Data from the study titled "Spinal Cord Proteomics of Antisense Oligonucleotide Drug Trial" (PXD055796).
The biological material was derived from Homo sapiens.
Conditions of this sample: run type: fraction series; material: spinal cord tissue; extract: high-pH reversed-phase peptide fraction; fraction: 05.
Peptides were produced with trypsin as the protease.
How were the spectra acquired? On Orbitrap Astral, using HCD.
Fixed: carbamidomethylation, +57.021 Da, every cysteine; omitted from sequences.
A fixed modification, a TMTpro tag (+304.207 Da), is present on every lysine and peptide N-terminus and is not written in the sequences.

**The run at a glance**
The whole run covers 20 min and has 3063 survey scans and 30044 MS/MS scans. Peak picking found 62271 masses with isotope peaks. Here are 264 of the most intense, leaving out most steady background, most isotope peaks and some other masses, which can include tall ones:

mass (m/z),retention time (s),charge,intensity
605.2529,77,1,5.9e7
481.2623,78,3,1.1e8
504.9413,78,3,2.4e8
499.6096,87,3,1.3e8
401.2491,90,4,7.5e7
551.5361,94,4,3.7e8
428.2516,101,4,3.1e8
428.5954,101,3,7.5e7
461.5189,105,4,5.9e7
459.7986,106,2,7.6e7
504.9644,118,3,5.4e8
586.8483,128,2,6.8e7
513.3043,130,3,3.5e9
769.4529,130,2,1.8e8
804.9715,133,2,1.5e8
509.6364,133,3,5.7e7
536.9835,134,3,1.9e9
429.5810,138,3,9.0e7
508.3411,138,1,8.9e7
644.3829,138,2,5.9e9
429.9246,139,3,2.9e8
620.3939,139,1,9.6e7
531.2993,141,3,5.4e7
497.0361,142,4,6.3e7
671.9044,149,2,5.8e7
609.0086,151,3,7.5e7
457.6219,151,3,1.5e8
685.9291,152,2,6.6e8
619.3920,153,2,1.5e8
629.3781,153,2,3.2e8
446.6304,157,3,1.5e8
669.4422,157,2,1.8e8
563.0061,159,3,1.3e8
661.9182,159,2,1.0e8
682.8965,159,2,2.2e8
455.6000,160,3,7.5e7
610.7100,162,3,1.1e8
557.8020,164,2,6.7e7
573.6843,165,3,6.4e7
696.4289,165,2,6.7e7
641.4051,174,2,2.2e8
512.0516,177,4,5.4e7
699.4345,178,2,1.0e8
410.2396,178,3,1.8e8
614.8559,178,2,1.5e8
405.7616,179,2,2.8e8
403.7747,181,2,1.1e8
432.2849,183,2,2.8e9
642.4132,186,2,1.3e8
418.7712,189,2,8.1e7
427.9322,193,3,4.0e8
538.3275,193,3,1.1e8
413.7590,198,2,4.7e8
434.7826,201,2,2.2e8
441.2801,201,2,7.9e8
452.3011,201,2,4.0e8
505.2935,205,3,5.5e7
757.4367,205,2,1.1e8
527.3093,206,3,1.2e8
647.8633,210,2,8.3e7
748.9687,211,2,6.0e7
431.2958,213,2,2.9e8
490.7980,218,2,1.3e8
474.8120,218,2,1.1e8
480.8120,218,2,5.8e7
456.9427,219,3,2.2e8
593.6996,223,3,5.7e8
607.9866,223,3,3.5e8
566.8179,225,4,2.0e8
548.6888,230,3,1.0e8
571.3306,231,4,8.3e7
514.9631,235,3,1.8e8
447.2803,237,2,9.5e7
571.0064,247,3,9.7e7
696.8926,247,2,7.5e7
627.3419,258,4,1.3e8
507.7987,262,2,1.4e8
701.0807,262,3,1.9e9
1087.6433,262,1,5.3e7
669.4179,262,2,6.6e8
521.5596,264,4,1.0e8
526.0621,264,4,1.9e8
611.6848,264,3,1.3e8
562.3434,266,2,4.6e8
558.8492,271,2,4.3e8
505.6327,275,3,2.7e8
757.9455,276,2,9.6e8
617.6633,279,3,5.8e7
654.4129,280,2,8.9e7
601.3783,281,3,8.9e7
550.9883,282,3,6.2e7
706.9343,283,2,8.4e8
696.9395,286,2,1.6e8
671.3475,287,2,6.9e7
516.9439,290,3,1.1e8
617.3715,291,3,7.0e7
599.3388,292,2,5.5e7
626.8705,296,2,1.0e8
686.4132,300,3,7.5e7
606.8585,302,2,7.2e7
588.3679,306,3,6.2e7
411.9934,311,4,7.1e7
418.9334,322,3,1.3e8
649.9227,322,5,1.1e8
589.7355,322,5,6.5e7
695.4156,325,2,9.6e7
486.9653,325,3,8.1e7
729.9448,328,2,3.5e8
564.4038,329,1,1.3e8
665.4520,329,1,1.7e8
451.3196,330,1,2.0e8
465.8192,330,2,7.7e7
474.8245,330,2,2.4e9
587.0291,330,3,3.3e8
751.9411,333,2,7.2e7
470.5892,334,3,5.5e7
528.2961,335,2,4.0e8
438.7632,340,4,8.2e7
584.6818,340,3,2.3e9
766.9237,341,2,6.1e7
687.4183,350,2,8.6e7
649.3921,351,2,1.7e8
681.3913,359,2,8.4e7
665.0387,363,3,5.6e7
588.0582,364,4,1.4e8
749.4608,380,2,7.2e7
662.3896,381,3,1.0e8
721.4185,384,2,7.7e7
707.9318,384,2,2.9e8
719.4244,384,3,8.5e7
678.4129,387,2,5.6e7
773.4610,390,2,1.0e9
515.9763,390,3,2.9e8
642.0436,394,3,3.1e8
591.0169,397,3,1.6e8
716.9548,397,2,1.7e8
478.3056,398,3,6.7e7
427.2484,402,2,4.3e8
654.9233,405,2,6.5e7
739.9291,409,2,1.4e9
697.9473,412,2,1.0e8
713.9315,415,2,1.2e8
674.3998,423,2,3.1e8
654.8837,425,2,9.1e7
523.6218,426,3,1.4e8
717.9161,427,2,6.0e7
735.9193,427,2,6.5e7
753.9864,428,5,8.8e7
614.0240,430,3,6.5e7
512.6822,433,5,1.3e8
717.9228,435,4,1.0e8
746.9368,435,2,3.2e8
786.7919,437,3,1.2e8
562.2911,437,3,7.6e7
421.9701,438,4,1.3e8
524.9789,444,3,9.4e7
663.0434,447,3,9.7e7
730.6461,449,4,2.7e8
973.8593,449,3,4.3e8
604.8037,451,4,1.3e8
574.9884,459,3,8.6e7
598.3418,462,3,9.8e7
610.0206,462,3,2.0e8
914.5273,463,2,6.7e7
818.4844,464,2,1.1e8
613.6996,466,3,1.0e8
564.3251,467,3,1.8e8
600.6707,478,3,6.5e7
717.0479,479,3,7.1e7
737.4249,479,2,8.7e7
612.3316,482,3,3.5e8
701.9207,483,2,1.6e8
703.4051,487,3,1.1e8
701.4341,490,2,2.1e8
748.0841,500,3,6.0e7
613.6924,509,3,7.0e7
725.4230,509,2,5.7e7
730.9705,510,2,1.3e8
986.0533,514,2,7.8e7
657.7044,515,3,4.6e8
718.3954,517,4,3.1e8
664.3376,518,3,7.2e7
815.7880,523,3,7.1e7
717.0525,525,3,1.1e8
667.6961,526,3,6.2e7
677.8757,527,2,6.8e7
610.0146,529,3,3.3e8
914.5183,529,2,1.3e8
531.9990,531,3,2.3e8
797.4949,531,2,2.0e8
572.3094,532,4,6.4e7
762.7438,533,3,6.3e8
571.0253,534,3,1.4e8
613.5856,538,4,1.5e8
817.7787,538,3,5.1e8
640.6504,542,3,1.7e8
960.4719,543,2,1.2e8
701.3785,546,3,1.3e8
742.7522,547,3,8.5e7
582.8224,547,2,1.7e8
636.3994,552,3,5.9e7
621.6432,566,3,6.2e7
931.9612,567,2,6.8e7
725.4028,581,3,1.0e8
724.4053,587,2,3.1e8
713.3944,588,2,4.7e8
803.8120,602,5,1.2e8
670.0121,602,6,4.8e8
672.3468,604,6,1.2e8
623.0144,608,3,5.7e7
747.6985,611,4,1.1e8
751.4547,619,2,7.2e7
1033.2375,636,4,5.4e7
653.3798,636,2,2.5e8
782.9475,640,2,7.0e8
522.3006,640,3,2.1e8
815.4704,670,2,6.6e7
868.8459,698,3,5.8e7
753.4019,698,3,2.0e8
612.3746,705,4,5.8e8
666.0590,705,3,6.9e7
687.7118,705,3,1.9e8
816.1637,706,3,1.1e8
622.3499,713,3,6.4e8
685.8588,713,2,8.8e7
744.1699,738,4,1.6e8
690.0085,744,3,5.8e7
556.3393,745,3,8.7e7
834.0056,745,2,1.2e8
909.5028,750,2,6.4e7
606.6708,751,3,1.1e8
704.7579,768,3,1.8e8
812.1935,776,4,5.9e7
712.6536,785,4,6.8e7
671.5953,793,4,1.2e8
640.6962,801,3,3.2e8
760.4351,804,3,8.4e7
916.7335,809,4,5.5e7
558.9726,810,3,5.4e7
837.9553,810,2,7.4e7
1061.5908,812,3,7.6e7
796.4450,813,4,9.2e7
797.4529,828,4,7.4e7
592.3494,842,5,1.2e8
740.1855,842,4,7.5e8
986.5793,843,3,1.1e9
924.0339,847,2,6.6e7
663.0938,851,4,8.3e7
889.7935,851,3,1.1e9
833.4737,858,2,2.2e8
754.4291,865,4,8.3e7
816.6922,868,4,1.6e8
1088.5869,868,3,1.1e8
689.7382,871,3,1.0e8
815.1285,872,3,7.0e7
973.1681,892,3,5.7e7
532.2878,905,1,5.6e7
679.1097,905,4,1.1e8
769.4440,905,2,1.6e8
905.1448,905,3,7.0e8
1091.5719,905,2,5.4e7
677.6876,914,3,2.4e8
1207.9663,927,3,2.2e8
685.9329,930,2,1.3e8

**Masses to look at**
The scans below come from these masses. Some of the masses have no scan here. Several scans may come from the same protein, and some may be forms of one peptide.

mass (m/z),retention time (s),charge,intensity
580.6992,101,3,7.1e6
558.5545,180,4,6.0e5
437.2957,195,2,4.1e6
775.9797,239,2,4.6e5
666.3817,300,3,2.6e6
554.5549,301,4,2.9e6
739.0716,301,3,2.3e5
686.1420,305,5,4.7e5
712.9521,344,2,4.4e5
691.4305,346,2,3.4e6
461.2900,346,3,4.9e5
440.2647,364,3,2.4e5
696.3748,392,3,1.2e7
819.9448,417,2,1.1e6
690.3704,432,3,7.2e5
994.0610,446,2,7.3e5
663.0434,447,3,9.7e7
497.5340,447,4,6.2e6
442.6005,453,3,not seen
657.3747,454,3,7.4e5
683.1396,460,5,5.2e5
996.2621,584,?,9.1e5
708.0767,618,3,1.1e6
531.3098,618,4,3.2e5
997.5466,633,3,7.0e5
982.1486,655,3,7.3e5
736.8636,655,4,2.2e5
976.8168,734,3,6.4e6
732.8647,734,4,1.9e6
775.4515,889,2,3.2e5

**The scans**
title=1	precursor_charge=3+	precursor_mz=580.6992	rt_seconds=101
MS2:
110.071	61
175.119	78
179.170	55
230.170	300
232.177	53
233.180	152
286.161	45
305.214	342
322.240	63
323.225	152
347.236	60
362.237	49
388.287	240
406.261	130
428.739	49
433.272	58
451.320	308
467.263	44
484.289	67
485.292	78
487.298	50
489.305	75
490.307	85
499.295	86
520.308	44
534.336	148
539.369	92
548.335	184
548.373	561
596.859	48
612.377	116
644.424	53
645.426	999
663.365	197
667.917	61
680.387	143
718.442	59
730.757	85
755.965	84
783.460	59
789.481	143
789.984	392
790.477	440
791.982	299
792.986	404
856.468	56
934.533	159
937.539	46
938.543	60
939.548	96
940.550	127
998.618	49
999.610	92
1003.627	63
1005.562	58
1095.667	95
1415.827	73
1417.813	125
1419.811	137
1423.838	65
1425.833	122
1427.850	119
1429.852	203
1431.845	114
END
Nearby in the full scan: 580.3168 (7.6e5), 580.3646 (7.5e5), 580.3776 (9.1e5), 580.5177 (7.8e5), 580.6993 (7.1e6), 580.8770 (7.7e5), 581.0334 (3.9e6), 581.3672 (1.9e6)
Fragment ions: y1 at 451.320, y2 at 548.373, y3 at 645.426, y4++ at 539.369, y6++ at 667.917, b1 at 406.261, b3 at 663.365, b4 at 1095.667, b4++ at 548.335, b5++ at 596.859, intact tag at 305.214
Peptide matches:
  TQEKPPK (prob. 98%)

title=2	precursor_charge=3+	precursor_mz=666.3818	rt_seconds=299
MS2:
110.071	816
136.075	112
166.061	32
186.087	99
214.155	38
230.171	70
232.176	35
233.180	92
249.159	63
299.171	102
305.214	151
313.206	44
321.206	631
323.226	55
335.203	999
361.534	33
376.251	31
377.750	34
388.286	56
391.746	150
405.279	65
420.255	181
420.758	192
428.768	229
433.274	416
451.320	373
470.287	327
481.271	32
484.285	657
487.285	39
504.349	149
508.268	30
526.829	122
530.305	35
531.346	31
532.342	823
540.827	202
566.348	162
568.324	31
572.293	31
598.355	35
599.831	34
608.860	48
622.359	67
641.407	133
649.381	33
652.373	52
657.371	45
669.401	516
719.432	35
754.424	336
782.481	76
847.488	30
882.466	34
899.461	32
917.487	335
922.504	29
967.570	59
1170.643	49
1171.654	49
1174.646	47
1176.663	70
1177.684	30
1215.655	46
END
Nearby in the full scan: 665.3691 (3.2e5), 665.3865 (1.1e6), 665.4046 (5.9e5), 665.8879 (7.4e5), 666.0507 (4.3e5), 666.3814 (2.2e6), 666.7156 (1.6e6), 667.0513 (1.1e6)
Fragment ions: y1 at 451.320, y2 at 566.348, y4 at 754.424, y5 at 917.487, y8 at 1215.655, b1 at 433.274, b2 at 532.342, b3 at 669.401, b3++ at 335.203, b4 at 782.481, b4++ at 391.746, b5++ at 420.255, b6 at 967.570, b6++ at 484.285, b7++ at 540.827, b8++ at 622.359, y3-H2O at 649.381, b3-NH3 at 652.373, a1 at 405.279, a2 at 504.349, a3 at 641.407, internal GQ at 186.087, internal IGQ at 299.171, immonium H at 110.071, immonium Y at 136.075, intact tag at 305.214, b5++ iso1 at 420.758
Peptide matches:
  QVHIGQLYSTDK (prob. 99%)

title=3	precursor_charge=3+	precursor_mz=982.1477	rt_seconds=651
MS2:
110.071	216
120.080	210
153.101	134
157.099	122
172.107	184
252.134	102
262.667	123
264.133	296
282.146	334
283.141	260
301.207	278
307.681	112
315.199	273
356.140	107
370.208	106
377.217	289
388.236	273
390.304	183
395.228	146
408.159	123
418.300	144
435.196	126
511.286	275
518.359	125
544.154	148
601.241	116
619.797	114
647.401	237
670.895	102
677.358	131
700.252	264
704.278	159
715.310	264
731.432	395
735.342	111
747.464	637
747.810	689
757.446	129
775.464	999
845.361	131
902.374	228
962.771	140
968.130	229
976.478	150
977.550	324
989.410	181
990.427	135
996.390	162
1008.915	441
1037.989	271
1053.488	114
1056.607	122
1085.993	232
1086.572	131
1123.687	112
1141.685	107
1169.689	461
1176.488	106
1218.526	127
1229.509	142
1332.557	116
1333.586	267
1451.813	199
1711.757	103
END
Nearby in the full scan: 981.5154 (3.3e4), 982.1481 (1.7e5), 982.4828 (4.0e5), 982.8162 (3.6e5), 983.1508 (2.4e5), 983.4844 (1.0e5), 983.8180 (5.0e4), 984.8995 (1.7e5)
Fragment ions: y6 at 845.361, y7 at 902.374, y8 at 989.410, b1 at 418.300, b3 at 647.401, b4 at 775.464, b7 at 1056.607, b8 at 1169.689, b11 at 1451.813, y15-CH4SO at 1711.757, b4-H2O at 757.446, a1 at 390.304, a2 at 518.359, a4 at 747.464, a8 at 1141.685, p-NH3+++ at 976.478, internal PPS-H2O at 264.133, internal PPS at 282.146, internal PGQ at 283.141, internal PPSL at 395.228, internal PM(ox)Y at 408.159, immonium F at 120.080
Peptide matches:
  LQTQPPSLPGQPPM(ox)YSGTFDCFR (prob. 90%)

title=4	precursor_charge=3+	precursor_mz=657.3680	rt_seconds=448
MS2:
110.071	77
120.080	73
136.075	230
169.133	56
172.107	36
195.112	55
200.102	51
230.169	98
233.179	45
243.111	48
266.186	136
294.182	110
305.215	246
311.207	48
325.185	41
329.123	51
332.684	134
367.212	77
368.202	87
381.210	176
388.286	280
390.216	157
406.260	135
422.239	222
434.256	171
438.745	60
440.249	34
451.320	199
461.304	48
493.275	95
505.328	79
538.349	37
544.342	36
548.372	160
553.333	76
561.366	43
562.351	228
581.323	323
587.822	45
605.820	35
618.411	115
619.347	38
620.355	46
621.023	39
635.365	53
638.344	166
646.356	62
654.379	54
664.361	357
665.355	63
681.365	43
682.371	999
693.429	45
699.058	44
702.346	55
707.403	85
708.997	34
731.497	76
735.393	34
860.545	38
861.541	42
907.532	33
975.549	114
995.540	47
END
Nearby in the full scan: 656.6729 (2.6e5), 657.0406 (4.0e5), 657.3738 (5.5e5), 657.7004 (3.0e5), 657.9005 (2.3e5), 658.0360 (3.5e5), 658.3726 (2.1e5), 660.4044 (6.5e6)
Fragment ions: y1 at 451.320, y2 at 562.351, y6 at 995.540, b1 at 434.256, b2 at 581.323, b3 at 682.371, b6 at 975.549, y2-H2O at 544.342, y3-H2O at 707.403, y4-NH3++ at 390.216, y8-NH3++ at 587.822, b3-H2O at 664.361, a1 at 406.260, a2 at 553.333, a3 at 654.379, internal QA-CO at 172.107, internal PP at 195.112, internal QA at 200.102, internal PPV at 294.182, internal PVQ at 325.185, internal PPVQ at 422.239, internal PPVQA at 493.275, immonium F at 120.080, immonium Y at 136.075, intact tag at 305.215
Peptide matches:
  EFTPPVQAAYQ(-nh3)K (prob. 70%)
  other (prob. 30%)

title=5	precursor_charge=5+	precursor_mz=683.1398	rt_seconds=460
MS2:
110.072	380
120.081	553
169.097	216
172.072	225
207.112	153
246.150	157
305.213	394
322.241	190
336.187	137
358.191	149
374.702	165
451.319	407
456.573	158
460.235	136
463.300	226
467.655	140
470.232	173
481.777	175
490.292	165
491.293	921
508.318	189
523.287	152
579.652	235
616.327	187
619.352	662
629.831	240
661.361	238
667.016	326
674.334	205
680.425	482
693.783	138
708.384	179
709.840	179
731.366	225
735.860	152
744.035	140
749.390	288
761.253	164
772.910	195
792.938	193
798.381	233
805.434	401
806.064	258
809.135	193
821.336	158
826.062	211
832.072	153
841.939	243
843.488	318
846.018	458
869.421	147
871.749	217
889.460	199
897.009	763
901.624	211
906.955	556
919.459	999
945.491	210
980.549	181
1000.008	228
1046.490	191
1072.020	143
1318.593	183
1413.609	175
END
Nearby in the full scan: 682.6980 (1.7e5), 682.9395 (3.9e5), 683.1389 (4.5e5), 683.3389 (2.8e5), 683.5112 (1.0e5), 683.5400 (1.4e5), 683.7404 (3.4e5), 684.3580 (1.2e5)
Fragment ions: y1 at 451.319, y3 at 680.425, y4 at 843.488, y5 at 980.549, y7++ at 616.327, y9++ at 708.384, y10++ at 772.910, y12++ at 906.955, y14++ at 1000.008, y17+++ at 798.381, y19+++ at 869.421, b1 at 491.293, b2 at 619.352, b5 at 919.459, b3-NH3 at 731.366, a1 at 463.300, internal GN at 172.072, immonium H at 110.072, immonium F at 120.081, intact tag at 305.213
Peptide matches:
  WQEGNVFSCSVMHEALHNHYTQK as its M+1 isotope (prob. 99%)

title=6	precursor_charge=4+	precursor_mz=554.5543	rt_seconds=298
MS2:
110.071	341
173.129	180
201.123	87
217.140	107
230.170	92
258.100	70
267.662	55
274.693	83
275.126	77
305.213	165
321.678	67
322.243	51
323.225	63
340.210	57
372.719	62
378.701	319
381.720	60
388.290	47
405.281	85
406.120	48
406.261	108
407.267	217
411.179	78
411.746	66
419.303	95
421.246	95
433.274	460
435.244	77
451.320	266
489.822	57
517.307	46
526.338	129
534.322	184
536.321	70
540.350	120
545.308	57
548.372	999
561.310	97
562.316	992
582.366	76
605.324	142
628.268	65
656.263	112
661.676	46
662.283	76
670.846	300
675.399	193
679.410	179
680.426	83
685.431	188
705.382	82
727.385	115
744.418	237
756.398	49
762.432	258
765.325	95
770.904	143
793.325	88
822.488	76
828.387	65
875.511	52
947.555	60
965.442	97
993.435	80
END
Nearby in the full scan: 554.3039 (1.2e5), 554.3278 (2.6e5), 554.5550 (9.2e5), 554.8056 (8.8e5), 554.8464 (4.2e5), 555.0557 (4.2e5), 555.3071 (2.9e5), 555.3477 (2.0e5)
Fragment ions: y1 at 451.320, y2 at 548.372, y2++ at 274.693, y3 at 685.431, y4 at 822.488, y4++ at 411.746, y7++ at 605.324, y8++ at 670.846, y9++ at 727.385, y10++ at 770.904, b1 at 433.274, b2 at 562.316, b3 at 675.399, b4 at 762.432, b5 at 875.511, b4-H2O at 744.418, a1 at 405.281, a2 at 534.322, internal IS-CO at 173.129, internal IS at 201.123, internal HH at 275.126, internal MNC at 406.120, internal CLH at 411.179, immonium H at 110.071, intact tag at 305.213
Peptide matches:
  QEISIMNCLHHPK (prob. 99%)

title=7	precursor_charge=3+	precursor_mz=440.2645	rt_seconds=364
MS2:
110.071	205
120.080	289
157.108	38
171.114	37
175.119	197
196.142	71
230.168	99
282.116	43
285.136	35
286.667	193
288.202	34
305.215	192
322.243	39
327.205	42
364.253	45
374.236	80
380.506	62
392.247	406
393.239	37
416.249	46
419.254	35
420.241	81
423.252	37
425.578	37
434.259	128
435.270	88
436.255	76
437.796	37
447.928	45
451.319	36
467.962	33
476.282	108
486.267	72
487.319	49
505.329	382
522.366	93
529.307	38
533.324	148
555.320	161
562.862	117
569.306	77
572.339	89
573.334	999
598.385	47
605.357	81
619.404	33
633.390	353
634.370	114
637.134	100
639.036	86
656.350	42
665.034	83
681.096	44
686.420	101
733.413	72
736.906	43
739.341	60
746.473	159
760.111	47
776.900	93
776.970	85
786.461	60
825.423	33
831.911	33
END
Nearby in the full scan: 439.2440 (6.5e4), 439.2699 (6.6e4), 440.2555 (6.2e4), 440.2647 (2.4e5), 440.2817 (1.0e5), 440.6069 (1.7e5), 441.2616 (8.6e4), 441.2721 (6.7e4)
Fragment ions: y1 at 175.119, y2 at 288.202, y3 at 435.270, y4++ at 286.667, y6 at 786.461, b1 at 434.259, b2 at 533.324, b3 at 634.370, y1-H2O at 157.108, a2 at 505.329, immonium H at 110.071, immonium F at 120.080, intact tag at 305.215
Peptide matches:
  EVTLHFLR (prob. 99%)

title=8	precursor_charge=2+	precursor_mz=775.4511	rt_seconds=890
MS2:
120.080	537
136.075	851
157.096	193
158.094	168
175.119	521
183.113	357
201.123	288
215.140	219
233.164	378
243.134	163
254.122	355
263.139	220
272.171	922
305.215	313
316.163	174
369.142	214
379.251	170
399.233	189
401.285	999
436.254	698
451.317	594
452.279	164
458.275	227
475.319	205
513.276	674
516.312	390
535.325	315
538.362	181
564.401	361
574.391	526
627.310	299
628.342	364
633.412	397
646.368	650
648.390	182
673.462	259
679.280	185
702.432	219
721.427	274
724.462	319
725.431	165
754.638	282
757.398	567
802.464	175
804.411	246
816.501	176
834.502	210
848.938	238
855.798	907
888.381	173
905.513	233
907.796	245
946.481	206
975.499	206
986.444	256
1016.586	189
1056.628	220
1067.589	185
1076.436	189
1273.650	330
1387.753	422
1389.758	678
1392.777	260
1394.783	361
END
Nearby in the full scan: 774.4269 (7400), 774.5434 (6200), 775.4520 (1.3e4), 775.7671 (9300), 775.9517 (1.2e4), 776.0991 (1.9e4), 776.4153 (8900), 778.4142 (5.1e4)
Fragment ions: y1 at 175.119, y3 at 401.285, y4 at 516.312, b1 at 436.254, b2 at 535.325, b4 at 721.427, b5 at 834.502, y1-NH3 at 158.094, b5-H2O at 816.501, b7-H2O at 1016.586, intact tag at 305.215
Peptide matches:
  MVVSIAEDLLR (prob. 99%)

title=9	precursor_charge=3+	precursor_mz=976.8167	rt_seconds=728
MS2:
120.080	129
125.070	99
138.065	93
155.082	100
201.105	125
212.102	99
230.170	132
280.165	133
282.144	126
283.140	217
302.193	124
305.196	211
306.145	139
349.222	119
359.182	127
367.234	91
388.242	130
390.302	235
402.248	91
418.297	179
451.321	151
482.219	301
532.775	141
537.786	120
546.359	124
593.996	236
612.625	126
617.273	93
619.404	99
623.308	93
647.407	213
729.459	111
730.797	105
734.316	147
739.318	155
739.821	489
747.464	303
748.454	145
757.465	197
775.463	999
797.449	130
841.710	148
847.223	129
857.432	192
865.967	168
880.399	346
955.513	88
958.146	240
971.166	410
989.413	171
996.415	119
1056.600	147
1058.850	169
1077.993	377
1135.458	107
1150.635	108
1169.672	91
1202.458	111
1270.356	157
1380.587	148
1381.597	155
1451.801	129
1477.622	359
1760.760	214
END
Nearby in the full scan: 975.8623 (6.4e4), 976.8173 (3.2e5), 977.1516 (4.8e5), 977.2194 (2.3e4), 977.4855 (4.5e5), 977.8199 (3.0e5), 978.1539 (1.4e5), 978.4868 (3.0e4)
Relative to scan 3, the neutral mass is about 15.99 Da lighter. Recurring here: scan 3's b1, b3, b4, b7, b8, b11 and y8.
Fragment ions: y3 at 482.219, y8 at 989.413, y11 at 1380.587, y12 at 1477.622, y12++ at 739.318, y15++ at 880.399, b1 at 418.297, b2 at 546.359, b3 at 647.407, b4 at 775.463, b7 at 1056.600, b8 at 1169.672, b11 at 1451.801, y9-NH3 at 1135.458, y12-NH3++ at 730.797, b4-H2O at 757.465, a1 at 390.302, a3 at 619.404, a4 at 747.464, internal PPS at 282.144, internal PGQ at 283.140, internal GTF at 306.145, immonium F at 120.080, y11 iso1 at 1381.597
Peptide matches:
  LQTQPPSLPGQPPMYSGTFDCFR (prob. 90%)

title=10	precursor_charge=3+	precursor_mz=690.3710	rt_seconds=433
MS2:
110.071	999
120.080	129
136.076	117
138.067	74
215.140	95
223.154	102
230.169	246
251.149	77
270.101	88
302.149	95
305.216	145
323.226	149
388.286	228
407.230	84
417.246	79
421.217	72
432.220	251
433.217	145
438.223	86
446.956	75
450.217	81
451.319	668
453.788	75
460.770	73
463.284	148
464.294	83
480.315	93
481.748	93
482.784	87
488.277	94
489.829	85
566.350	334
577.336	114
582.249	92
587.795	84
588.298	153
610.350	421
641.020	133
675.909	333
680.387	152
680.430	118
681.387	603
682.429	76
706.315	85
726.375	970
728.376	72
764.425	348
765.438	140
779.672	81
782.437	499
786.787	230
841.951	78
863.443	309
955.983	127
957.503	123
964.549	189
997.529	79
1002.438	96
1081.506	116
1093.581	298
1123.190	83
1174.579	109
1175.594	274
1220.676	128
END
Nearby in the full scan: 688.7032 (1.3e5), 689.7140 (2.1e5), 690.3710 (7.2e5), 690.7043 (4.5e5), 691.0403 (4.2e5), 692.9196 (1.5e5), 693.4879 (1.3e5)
Fragment ions: y1 at 451.319, y2 at 566.350, y3 at 726.375, y4 at 863.443, y4++ at 432.220, y7 at 1174.579, y7++ at 587.795, b2 at 463.284, b3 at 610.350, b4 at 681.387, b5 at 782.437, b7 at 964.549, b8 at 1093.581, b5-H2O at 764.425, internal TL at 215.140, internal LH-CO at 223.154, internal LH at 251.149, immonium H at 110.071, immonium F at 120.080, intact tag at 305.216
Peptide matches:
  GTFATLS(-h2o)ELHCDK (prob. 60%)
  GTFATLSE(-h2o)LHCDK (prob. 25%)
Too few site-determining ions to place the modification firmly.

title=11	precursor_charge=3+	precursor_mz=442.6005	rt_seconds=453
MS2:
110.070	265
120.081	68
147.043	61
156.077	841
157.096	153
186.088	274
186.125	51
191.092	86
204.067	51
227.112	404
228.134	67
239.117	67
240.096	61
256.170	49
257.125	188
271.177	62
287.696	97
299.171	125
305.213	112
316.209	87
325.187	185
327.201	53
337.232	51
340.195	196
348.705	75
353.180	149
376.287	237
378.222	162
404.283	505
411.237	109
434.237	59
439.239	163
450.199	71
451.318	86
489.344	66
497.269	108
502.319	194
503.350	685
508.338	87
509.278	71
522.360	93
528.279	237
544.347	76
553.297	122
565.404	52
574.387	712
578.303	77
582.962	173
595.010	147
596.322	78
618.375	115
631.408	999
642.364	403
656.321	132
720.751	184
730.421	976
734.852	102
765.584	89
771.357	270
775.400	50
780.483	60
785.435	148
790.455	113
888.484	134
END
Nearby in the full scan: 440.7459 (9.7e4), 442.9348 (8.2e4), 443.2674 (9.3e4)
Fragment ions: y1 at 156.077, y2 at 227.112, y3 at 340.195, y4 at 411.237, y6 at 596.322, b1 at 404.283, b2 at 503.350, b3 at 574.387, b4 at 631.408, a1 at 376.287, internal GV at 157.096, internal AN at 186.088, internal VAG at 228.134, internal ANA at 257.125, internal NAL at 299.171, internal VAGV at 327.201, immonium H at 110.070, intact tag at 305.213
Peptide matches:
  VVAGVANALAH (prob. 99%)

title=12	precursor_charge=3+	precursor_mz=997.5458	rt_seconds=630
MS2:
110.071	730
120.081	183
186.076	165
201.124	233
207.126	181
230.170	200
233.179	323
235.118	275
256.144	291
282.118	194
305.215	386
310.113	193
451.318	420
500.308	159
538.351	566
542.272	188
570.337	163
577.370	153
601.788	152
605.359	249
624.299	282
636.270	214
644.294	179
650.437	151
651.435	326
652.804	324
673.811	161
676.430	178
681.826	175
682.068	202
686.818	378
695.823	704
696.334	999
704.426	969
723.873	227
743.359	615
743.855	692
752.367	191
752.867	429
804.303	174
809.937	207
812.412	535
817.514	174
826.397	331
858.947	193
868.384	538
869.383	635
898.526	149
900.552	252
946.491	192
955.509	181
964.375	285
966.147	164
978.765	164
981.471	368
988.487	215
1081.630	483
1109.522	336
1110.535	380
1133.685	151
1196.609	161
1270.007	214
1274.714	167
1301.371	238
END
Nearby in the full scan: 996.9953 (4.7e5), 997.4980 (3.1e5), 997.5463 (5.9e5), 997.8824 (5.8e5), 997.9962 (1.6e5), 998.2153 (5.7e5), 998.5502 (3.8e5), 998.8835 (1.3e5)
Fragment ions: y1 at 451.318, y2 at 538.351, y3 at 651.435, y6 at 1081.630, y12++ at 858.947, b3 at 605.359, b4 at 704.426, b5 at 817.514, b9 at 1274.714, b15++ at 955.509, b6-H2O at 900.552, b15-H2O++ at 946.491, a3 at 577.370, a4 at 676.430, internal HDG at 310.113, internal PHDGTQ at 636.270, immonium H at 110.071, immonium F at 120.081, intact tag at 305.215
Peptide matches:
  TQAVLTVQEPHDGTQPWFISK (prob. 90%)

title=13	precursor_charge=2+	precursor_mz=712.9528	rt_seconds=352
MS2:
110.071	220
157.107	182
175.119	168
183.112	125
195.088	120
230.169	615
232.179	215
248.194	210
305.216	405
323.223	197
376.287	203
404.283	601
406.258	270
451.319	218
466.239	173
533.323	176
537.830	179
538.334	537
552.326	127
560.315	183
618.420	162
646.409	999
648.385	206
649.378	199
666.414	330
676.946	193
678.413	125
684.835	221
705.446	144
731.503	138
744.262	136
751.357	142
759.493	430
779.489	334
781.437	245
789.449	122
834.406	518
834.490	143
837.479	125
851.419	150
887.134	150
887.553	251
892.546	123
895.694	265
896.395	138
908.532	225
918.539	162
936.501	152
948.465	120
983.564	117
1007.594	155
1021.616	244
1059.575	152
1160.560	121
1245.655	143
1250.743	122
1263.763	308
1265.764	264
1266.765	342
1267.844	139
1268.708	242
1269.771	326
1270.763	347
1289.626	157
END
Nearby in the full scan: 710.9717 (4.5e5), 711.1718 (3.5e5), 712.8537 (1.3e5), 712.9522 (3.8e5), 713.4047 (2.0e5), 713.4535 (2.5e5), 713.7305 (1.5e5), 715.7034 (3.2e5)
Fragment ions: y1 at 451.319, y3 at 666.414, y4 at 779.489, y5 at 908.532, y6 at 1021.616, b1 at 404.283, b3 at 646.409, b4 at 759.493, b5 at 887.553, y3-NH3 at 649.378, a1 at 376.287, a3 at 618.420, a4 at 731.503, intact tag at 305.216
Peptide matches:
  VIEIQSK (prob. 98%)

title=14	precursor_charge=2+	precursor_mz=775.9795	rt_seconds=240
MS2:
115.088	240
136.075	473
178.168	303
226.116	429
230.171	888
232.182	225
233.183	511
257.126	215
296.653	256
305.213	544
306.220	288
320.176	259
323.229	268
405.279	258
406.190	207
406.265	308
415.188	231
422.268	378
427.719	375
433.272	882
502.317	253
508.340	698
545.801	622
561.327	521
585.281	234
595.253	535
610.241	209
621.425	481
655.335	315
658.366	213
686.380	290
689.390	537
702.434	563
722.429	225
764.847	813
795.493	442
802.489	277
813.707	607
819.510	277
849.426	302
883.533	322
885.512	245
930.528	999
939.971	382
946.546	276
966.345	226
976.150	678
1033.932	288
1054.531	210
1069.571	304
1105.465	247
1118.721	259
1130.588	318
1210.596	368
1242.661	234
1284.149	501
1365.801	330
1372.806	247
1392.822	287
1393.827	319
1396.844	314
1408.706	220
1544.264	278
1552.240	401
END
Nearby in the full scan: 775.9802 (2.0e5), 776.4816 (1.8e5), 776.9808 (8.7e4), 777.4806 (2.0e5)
Fragment ions: y2 at 508.340, y3 at 621.425, b1 at 433.272, b2 at 561.327, b3 at 689.390, b5 at 930.528, a1 at 405.279, intact tag at 305.213
Peptide matches:
  QQQLQLGK (prob. 98%)

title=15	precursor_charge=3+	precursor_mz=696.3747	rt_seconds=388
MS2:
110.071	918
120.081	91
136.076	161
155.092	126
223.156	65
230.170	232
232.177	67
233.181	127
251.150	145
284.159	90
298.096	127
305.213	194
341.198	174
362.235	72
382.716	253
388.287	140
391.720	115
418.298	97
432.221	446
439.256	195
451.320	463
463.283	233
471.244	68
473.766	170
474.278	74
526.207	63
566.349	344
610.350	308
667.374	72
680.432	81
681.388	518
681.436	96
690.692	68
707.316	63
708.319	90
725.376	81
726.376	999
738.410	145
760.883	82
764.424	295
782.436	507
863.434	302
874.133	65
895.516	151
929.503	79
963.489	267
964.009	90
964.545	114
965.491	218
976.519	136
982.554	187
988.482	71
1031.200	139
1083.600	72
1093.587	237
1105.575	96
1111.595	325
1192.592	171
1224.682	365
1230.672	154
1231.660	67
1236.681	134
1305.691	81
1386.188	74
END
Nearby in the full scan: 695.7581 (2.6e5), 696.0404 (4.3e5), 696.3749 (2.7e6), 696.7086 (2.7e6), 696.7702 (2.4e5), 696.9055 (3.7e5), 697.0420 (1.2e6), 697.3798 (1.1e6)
Fragment ions: y1 at 451.320, y2 at 566.349, y3 at 726.376, y4 at 863.434, y4++ at 432.221, y5 at 976.519, y7 at 1192.592, b1 at 362.235, b2 at 463.283, b3 at 610.350, b4 at 681.388, b5 at 782.436, b6 at 895.516, b7 at 982.554, b8 at 1111.595, b9 at 1224.682, b5-H2O at 764.424, b7-H2O at 964.545, b8-H2O at 1093.587, a8 at 1083.600, p-NH3+++ at 690.692, internal LH-CO at 223.156, internal LH at 251.150, internal HC at 298.096, internal LHCD at 526.207, immonium H at 110.071, immonium F at 120.081, intact tag at 305.213
Peptide matches:
  GTFATLSELHCDK (prob. 99%)

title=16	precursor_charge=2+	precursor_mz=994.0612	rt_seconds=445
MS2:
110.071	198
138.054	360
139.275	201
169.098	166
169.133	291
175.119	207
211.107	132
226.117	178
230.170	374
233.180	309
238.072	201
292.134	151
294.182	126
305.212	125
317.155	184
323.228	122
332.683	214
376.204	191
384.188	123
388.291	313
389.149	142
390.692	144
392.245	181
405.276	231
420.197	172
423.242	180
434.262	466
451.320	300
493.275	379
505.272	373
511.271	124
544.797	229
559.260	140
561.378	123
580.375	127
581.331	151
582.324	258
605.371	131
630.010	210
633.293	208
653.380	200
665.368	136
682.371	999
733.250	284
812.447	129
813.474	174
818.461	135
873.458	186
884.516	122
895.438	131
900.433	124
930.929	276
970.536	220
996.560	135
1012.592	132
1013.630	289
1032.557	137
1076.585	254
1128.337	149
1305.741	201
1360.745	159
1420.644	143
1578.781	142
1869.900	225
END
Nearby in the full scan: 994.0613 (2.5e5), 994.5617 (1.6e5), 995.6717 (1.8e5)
Fragment ions: y1 at 451.320, y4 at 813.474, y5 at 884.516, y6 at 1012.592, y9 at 1305.741, y9++ at 653.380, b1 at 434.262, b2 at 581.331, b3 at 682.371, internal PPV at 294.182, internal PPVQA at 493.275, intact tag at 305.212
Peptide matches:
  EFTPPVQAAYQK (prob. 99%)

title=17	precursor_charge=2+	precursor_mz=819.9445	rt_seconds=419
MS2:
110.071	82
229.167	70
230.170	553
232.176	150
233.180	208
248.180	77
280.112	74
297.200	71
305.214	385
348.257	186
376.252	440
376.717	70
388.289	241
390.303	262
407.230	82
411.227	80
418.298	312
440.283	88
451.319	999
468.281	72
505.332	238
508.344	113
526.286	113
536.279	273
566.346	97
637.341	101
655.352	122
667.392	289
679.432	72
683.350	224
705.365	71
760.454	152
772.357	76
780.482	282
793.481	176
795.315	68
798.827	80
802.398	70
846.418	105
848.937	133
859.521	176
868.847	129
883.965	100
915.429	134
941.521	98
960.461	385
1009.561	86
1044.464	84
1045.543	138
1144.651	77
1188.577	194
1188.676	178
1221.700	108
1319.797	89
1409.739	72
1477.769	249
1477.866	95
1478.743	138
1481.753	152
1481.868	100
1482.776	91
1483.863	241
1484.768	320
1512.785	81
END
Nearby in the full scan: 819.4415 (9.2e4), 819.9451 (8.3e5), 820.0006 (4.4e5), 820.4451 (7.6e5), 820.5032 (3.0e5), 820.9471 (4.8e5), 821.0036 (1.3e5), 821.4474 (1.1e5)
Fragment ions: y1 at 451.319, y2 at 566.346, y3 at 679.432, y4 at 793.481, b1 at 376.252, b2 at 536.279, b3 at 683.350, b4 at 846.418, b5 at 960.461, b7 at 1188.577, a1 at 348.257, a3 at 655.352, intact tag at 305.214
Peptide matches:
  ACFYNLDK (prob. 99%)

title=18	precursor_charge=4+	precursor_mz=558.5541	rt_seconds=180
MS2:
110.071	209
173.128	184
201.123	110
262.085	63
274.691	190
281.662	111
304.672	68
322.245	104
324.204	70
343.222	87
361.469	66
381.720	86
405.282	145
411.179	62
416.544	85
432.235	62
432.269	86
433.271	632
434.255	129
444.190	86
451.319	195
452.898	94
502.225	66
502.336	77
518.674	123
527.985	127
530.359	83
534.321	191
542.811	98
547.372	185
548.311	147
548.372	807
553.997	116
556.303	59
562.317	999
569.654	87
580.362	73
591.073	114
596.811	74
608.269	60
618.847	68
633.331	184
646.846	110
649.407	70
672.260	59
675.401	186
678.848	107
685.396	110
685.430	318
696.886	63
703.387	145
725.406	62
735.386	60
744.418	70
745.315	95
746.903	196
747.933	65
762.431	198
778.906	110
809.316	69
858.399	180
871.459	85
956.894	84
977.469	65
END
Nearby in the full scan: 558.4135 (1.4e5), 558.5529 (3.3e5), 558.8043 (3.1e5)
Relative to scan 6, this peptide measures about 16.00 Da heavier. Recurring here: scan 6's b1, b2, b3, b4, y1, y2, y2++ and y3. Shifted by that mass, divided by the ion's charge: scan 6's y8++ to 678.848, y9++ to 735.386, y10++ to 778.906.
Fragment ions: y1 at 451.319, y2 at 548.372, y2++ at 274.691, y3 at 685.430, y3++ at 343.222, y6++ at 548.311, y8++ at 678.848, y8+++ at 452.898, y9++ at 735.386, y10++ at 778.906, b1 at 433.271, b2 at 562.317, b3 at 675.401, b4 at 762.431, y2-H2O at 530.359, y7-NH3++ at 596.811, y8-CH4SO++ at 646.846, y9-CH4SO++ at 703.387, y10-CH4SO++ at 746.903, b4-H2O at 744.418, a1 at 405.282, a2 at 534.321, internal IS-CO at 173.128, internal IS at 201.123, internal M(ox)N at 262.085, internal CLH at 411.179, immonium H at 110.071
Peptide matches:
  QEISIM(ox)NCLHHPK (prob. 99%)

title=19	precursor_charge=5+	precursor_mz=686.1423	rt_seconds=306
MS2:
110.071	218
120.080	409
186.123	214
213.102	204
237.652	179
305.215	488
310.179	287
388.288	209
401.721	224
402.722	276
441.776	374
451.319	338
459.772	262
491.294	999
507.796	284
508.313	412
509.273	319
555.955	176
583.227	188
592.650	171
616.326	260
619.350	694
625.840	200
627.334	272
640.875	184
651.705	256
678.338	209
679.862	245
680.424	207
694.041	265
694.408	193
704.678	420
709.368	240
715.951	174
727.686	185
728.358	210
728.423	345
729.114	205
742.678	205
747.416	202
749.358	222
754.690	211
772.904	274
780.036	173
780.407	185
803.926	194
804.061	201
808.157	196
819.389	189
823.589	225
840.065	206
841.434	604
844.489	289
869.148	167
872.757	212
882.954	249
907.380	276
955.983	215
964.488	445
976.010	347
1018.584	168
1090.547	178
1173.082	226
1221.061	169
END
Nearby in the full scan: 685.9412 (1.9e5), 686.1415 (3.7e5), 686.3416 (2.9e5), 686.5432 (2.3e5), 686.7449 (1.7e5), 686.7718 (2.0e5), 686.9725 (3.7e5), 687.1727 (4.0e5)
Fragment ions: y1 at 451.319, y3 at 680.424, y7++ at 616.326, y10++ at 772.904, y11++ at 841.434, y13++ at 964.488, y16+++ at 754.690, b1 at 491.294, b2 at 619.350, b3 at 747.416, y13-NH3++ at 955.983, immonium H at 110.071, immonium F at 120.080, intact tag at 305.215
Peptide matches:
  WQQGNVFSCSVM(ox)HEALHNHYTQK as its M+1 isotope (prob. 90%)

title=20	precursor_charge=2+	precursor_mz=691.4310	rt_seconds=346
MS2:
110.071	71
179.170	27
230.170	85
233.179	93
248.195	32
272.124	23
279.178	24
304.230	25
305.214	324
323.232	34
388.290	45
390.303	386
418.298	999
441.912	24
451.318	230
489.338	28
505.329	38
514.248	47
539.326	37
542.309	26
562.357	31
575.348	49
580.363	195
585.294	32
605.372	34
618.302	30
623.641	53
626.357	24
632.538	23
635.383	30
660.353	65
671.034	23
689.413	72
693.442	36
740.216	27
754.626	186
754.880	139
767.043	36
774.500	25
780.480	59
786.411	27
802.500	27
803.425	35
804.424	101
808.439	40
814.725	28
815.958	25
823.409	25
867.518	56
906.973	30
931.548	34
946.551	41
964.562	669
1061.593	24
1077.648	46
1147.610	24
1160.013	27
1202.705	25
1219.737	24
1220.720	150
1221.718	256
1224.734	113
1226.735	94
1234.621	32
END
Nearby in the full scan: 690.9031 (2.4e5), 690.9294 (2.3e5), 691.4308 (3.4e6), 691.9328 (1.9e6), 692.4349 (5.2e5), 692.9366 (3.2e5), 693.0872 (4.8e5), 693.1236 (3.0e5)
Fragment ions: y1 at 451.318, y2 at 580.363, y3 at 693.442, y4 at 780.480, y5 at 867.518, y6 at 964.562, b1 at 418.298, b4 at 689.413, b5 at 802.500, b6 at 931.548, y2-H2O at 562.357, y6-H2O at 946.551, a1 at 390.303, a5 at 774.500, internal PSS at 272.124, internal PSSIE at 514.248, intact tag at 305.214
Peptide matches:
  LPSSIEK (prob. 99%)

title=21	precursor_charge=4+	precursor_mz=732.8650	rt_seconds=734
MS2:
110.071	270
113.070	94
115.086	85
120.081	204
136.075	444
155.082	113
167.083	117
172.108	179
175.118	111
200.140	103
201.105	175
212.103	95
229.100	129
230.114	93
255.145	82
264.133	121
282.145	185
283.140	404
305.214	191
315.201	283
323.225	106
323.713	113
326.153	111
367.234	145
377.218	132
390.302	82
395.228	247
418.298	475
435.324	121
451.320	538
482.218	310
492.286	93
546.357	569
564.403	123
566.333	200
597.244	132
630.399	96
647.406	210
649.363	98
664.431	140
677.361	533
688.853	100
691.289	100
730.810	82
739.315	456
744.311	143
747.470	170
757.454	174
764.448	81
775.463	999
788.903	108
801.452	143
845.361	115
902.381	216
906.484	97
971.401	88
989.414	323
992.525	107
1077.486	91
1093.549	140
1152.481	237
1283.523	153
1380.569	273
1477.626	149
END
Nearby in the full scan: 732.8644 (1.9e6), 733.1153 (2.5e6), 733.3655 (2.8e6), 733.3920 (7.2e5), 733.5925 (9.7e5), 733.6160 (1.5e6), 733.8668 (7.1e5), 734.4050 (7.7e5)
Same neutral mass as scan 9, in a different charge state and at about the same time. Recurring here: that scan's b2, b3, b4, y3, y8, y11, y12 and y12++.
Fragment ions: y1 at 175.118, y3 at 482.218, y4 at 597.244, y5 at 744.311, y6 at 845.361, y7 at 902.381, y8 at 989.414, y9 at 1152.481, y10 at 1283.523, y11 at 1380.569, y12 at 1477.626, y12++ at 739.315, y19++ at 1077.486, b1 at 418.298, b2 at 546.357, b3 at 647.406, b4 at 775.463, y8-H2O at 971.401, b4-H2O at 757.454, a1 at 390.302, a4 at 747.470, internal PG at 155.082, internal PM-CO at 201.105, internal QT-H2O at 212.103, internal PM at 229.100, internal QT at 230.114, internal PPS-H2O at 264.133, internal PPS at 282.145, internal PGQ at 283.140, internal PPM at 326.153, internal PPSL at 395.228, immonium F at 120.081, immonium Y at 136.075, intact tag at 305.214
Peptide matches:
  LQTQPPSLPGQPPMYSGTFDCFR (prob. 99%)

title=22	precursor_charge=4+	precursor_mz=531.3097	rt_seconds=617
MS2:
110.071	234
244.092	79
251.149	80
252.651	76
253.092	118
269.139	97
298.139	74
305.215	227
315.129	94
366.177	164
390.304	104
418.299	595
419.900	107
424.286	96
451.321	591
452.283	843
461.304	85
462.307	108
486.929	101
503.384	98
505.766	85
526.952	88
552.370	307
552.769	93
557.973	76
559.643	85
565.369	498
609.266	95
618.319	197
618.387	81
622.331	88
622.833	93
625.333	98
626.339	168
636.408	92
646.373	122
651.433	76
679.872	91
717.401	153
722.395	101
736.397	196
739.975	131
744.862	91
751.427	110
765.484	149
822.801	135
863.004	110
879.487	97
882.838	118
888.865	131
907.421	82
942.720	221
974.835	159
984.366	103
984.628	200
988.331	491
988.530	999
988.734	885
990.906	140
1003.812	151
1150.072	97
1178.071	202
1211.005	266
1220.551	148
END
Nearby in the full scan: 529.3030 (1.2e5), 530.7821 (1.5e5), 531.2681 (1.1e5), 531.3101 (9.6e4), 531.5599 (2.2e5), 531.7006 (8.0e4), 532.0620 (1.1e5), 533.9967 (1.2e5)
Fragment ions: y1 at 451.321, y2 at 552.370, y3 at 651.433, y4 at 765.484, b1 at 452.283, b2 at 565.369, b3 at 636.408, b4 at 751.427, b5 at 879.487, b8++ at 622.833, b10++ at 736.397, b3-H2O at 618.387, a1 at 424.286, internal ADQ at 315.129, internal LDH at 366.177, immonium H at 110.071, intact tag at 305.215
Peptide matches:
  FIADQLDHLNVTK (prob. 99%)

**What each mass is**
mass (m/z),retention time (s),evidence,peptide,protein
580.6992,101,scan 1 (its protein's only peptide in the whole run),TQEKPPK,CHMP3 (rests on one peptide)
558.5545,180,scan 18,QEISIM(ox)NCLHHPK,MYLK
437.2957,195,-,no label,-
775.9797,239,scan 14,QQQLQLGK,HDAC5
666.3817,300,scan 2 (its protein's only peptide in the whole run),QVHIGQLYSTDK,LYRM4 (rests on one peptide)
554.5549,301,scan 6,QEISIMNCLHHPK,MYLK
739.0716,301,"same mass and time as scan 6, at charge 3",QEISIMNCLHHPK,MYLK
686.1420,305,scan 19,WQQGNVFSCSVM(ox)HEALHNHYTQK as its M+1 isotope,-
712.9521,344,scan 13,VIEIQSK,HDAC5
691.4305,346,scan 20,LPSSIEK,IGHG4
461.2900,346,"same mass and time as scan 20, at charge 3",LPSSIEK,IGHG4
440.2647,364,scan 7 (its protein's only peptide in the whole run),EVTLHFLR,PTPN7 (rests on one peptide)
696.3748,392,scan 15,GTFATLSELHCDK,HBB (or a close relative)
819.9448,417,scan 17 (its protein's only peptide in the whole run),ACFYNLDK,RBM17 (rests on one peptide)
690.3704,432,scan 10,GTFATLS(-h2o)ELHCDK (site uncertain),HBB (or a close relative)
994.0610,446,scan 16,EFTPPVQAAYQK,HBB (or a close relative)
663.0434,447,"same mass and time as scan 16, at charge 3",EFTPPVQAAYQK,HBB (or a close relative)
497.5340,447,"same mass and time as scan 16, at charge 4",EFTPPVQAAYQK,HBB (or a close relative)
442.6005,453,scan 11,VVAGVANALAH,HBB (or a close relative)
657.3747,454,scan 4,EFTPPVQAAYQ(-nh3)K (uncertain),"HBB (or a close relative), if the peptide is right"
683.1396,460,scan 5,WQEGNVFSCSVMHEALHNHYTQK as its M+1 isotope,IGHG4
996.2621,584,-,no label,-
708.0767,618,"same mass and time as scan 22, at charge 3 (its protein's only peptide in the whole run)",FIADQLDHLNVTK,MRPL57 (rests on one peptide)
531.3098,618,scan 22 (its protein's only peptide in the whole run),FIADQLDHLNVTK,MRPL57 (rests on one peptide)
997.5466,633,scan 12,TQAVLTVQEPHDGTQPWFISK,MYLK
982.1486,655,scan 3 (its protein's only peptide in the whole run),LQTQPPSLPGQPPM(ox)YSGTFDCFR,SLC25A20 (rests on one peptide)
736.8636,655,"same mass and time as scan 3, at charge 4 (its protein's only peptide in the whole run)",LQTQPPSLPGQPPM(ox)YSGTFDCFR,SLC25A20 (rests on one peptide)
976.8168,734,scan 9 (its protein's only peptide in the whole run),LQTQPPSLPGQPPMYSGTFDCFR,SLC25A20 (rests on one peptide)
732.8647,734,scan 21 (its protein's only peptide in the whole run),LQTQPPSLPGQPPMYSGTFDCFR,SLC25A20 (rests on one peptide)
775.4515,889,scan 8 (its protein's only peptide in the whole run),MVVSIAEDLLR,HEATR5B (rests on one peptide)

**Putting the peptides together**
- Scans 5 and 20: 2 peptides of Immunoglobulin heavy constant gamma 4 (IGHG4, P01861). These scans cover residues 208-214 and 297-319 of its 396 residues.
- Scans 6, 12 and 18: 2 peptides of Myosin light chain kinase, smooth muscle (MYLK, Q15746). These scans cover residues 706-726 and 1508-1520 of its 1914 residues.
- Scans 10, 11, 15 and 16: 3 peptides of Hemoglobin subunit beta (HBB, P68871). These scans cover residues 84-96 and 122-144 of its 147 residues. 1 of the peptides could also come from a close relative. Scan 4 may belong here too.
- Scans 13 and 14: 2 peptides of Histone deacetylase 5 (HDAC5, Q9UQL6). These scans cover residues 526-533 and 1050-1056 of its 1122 residues.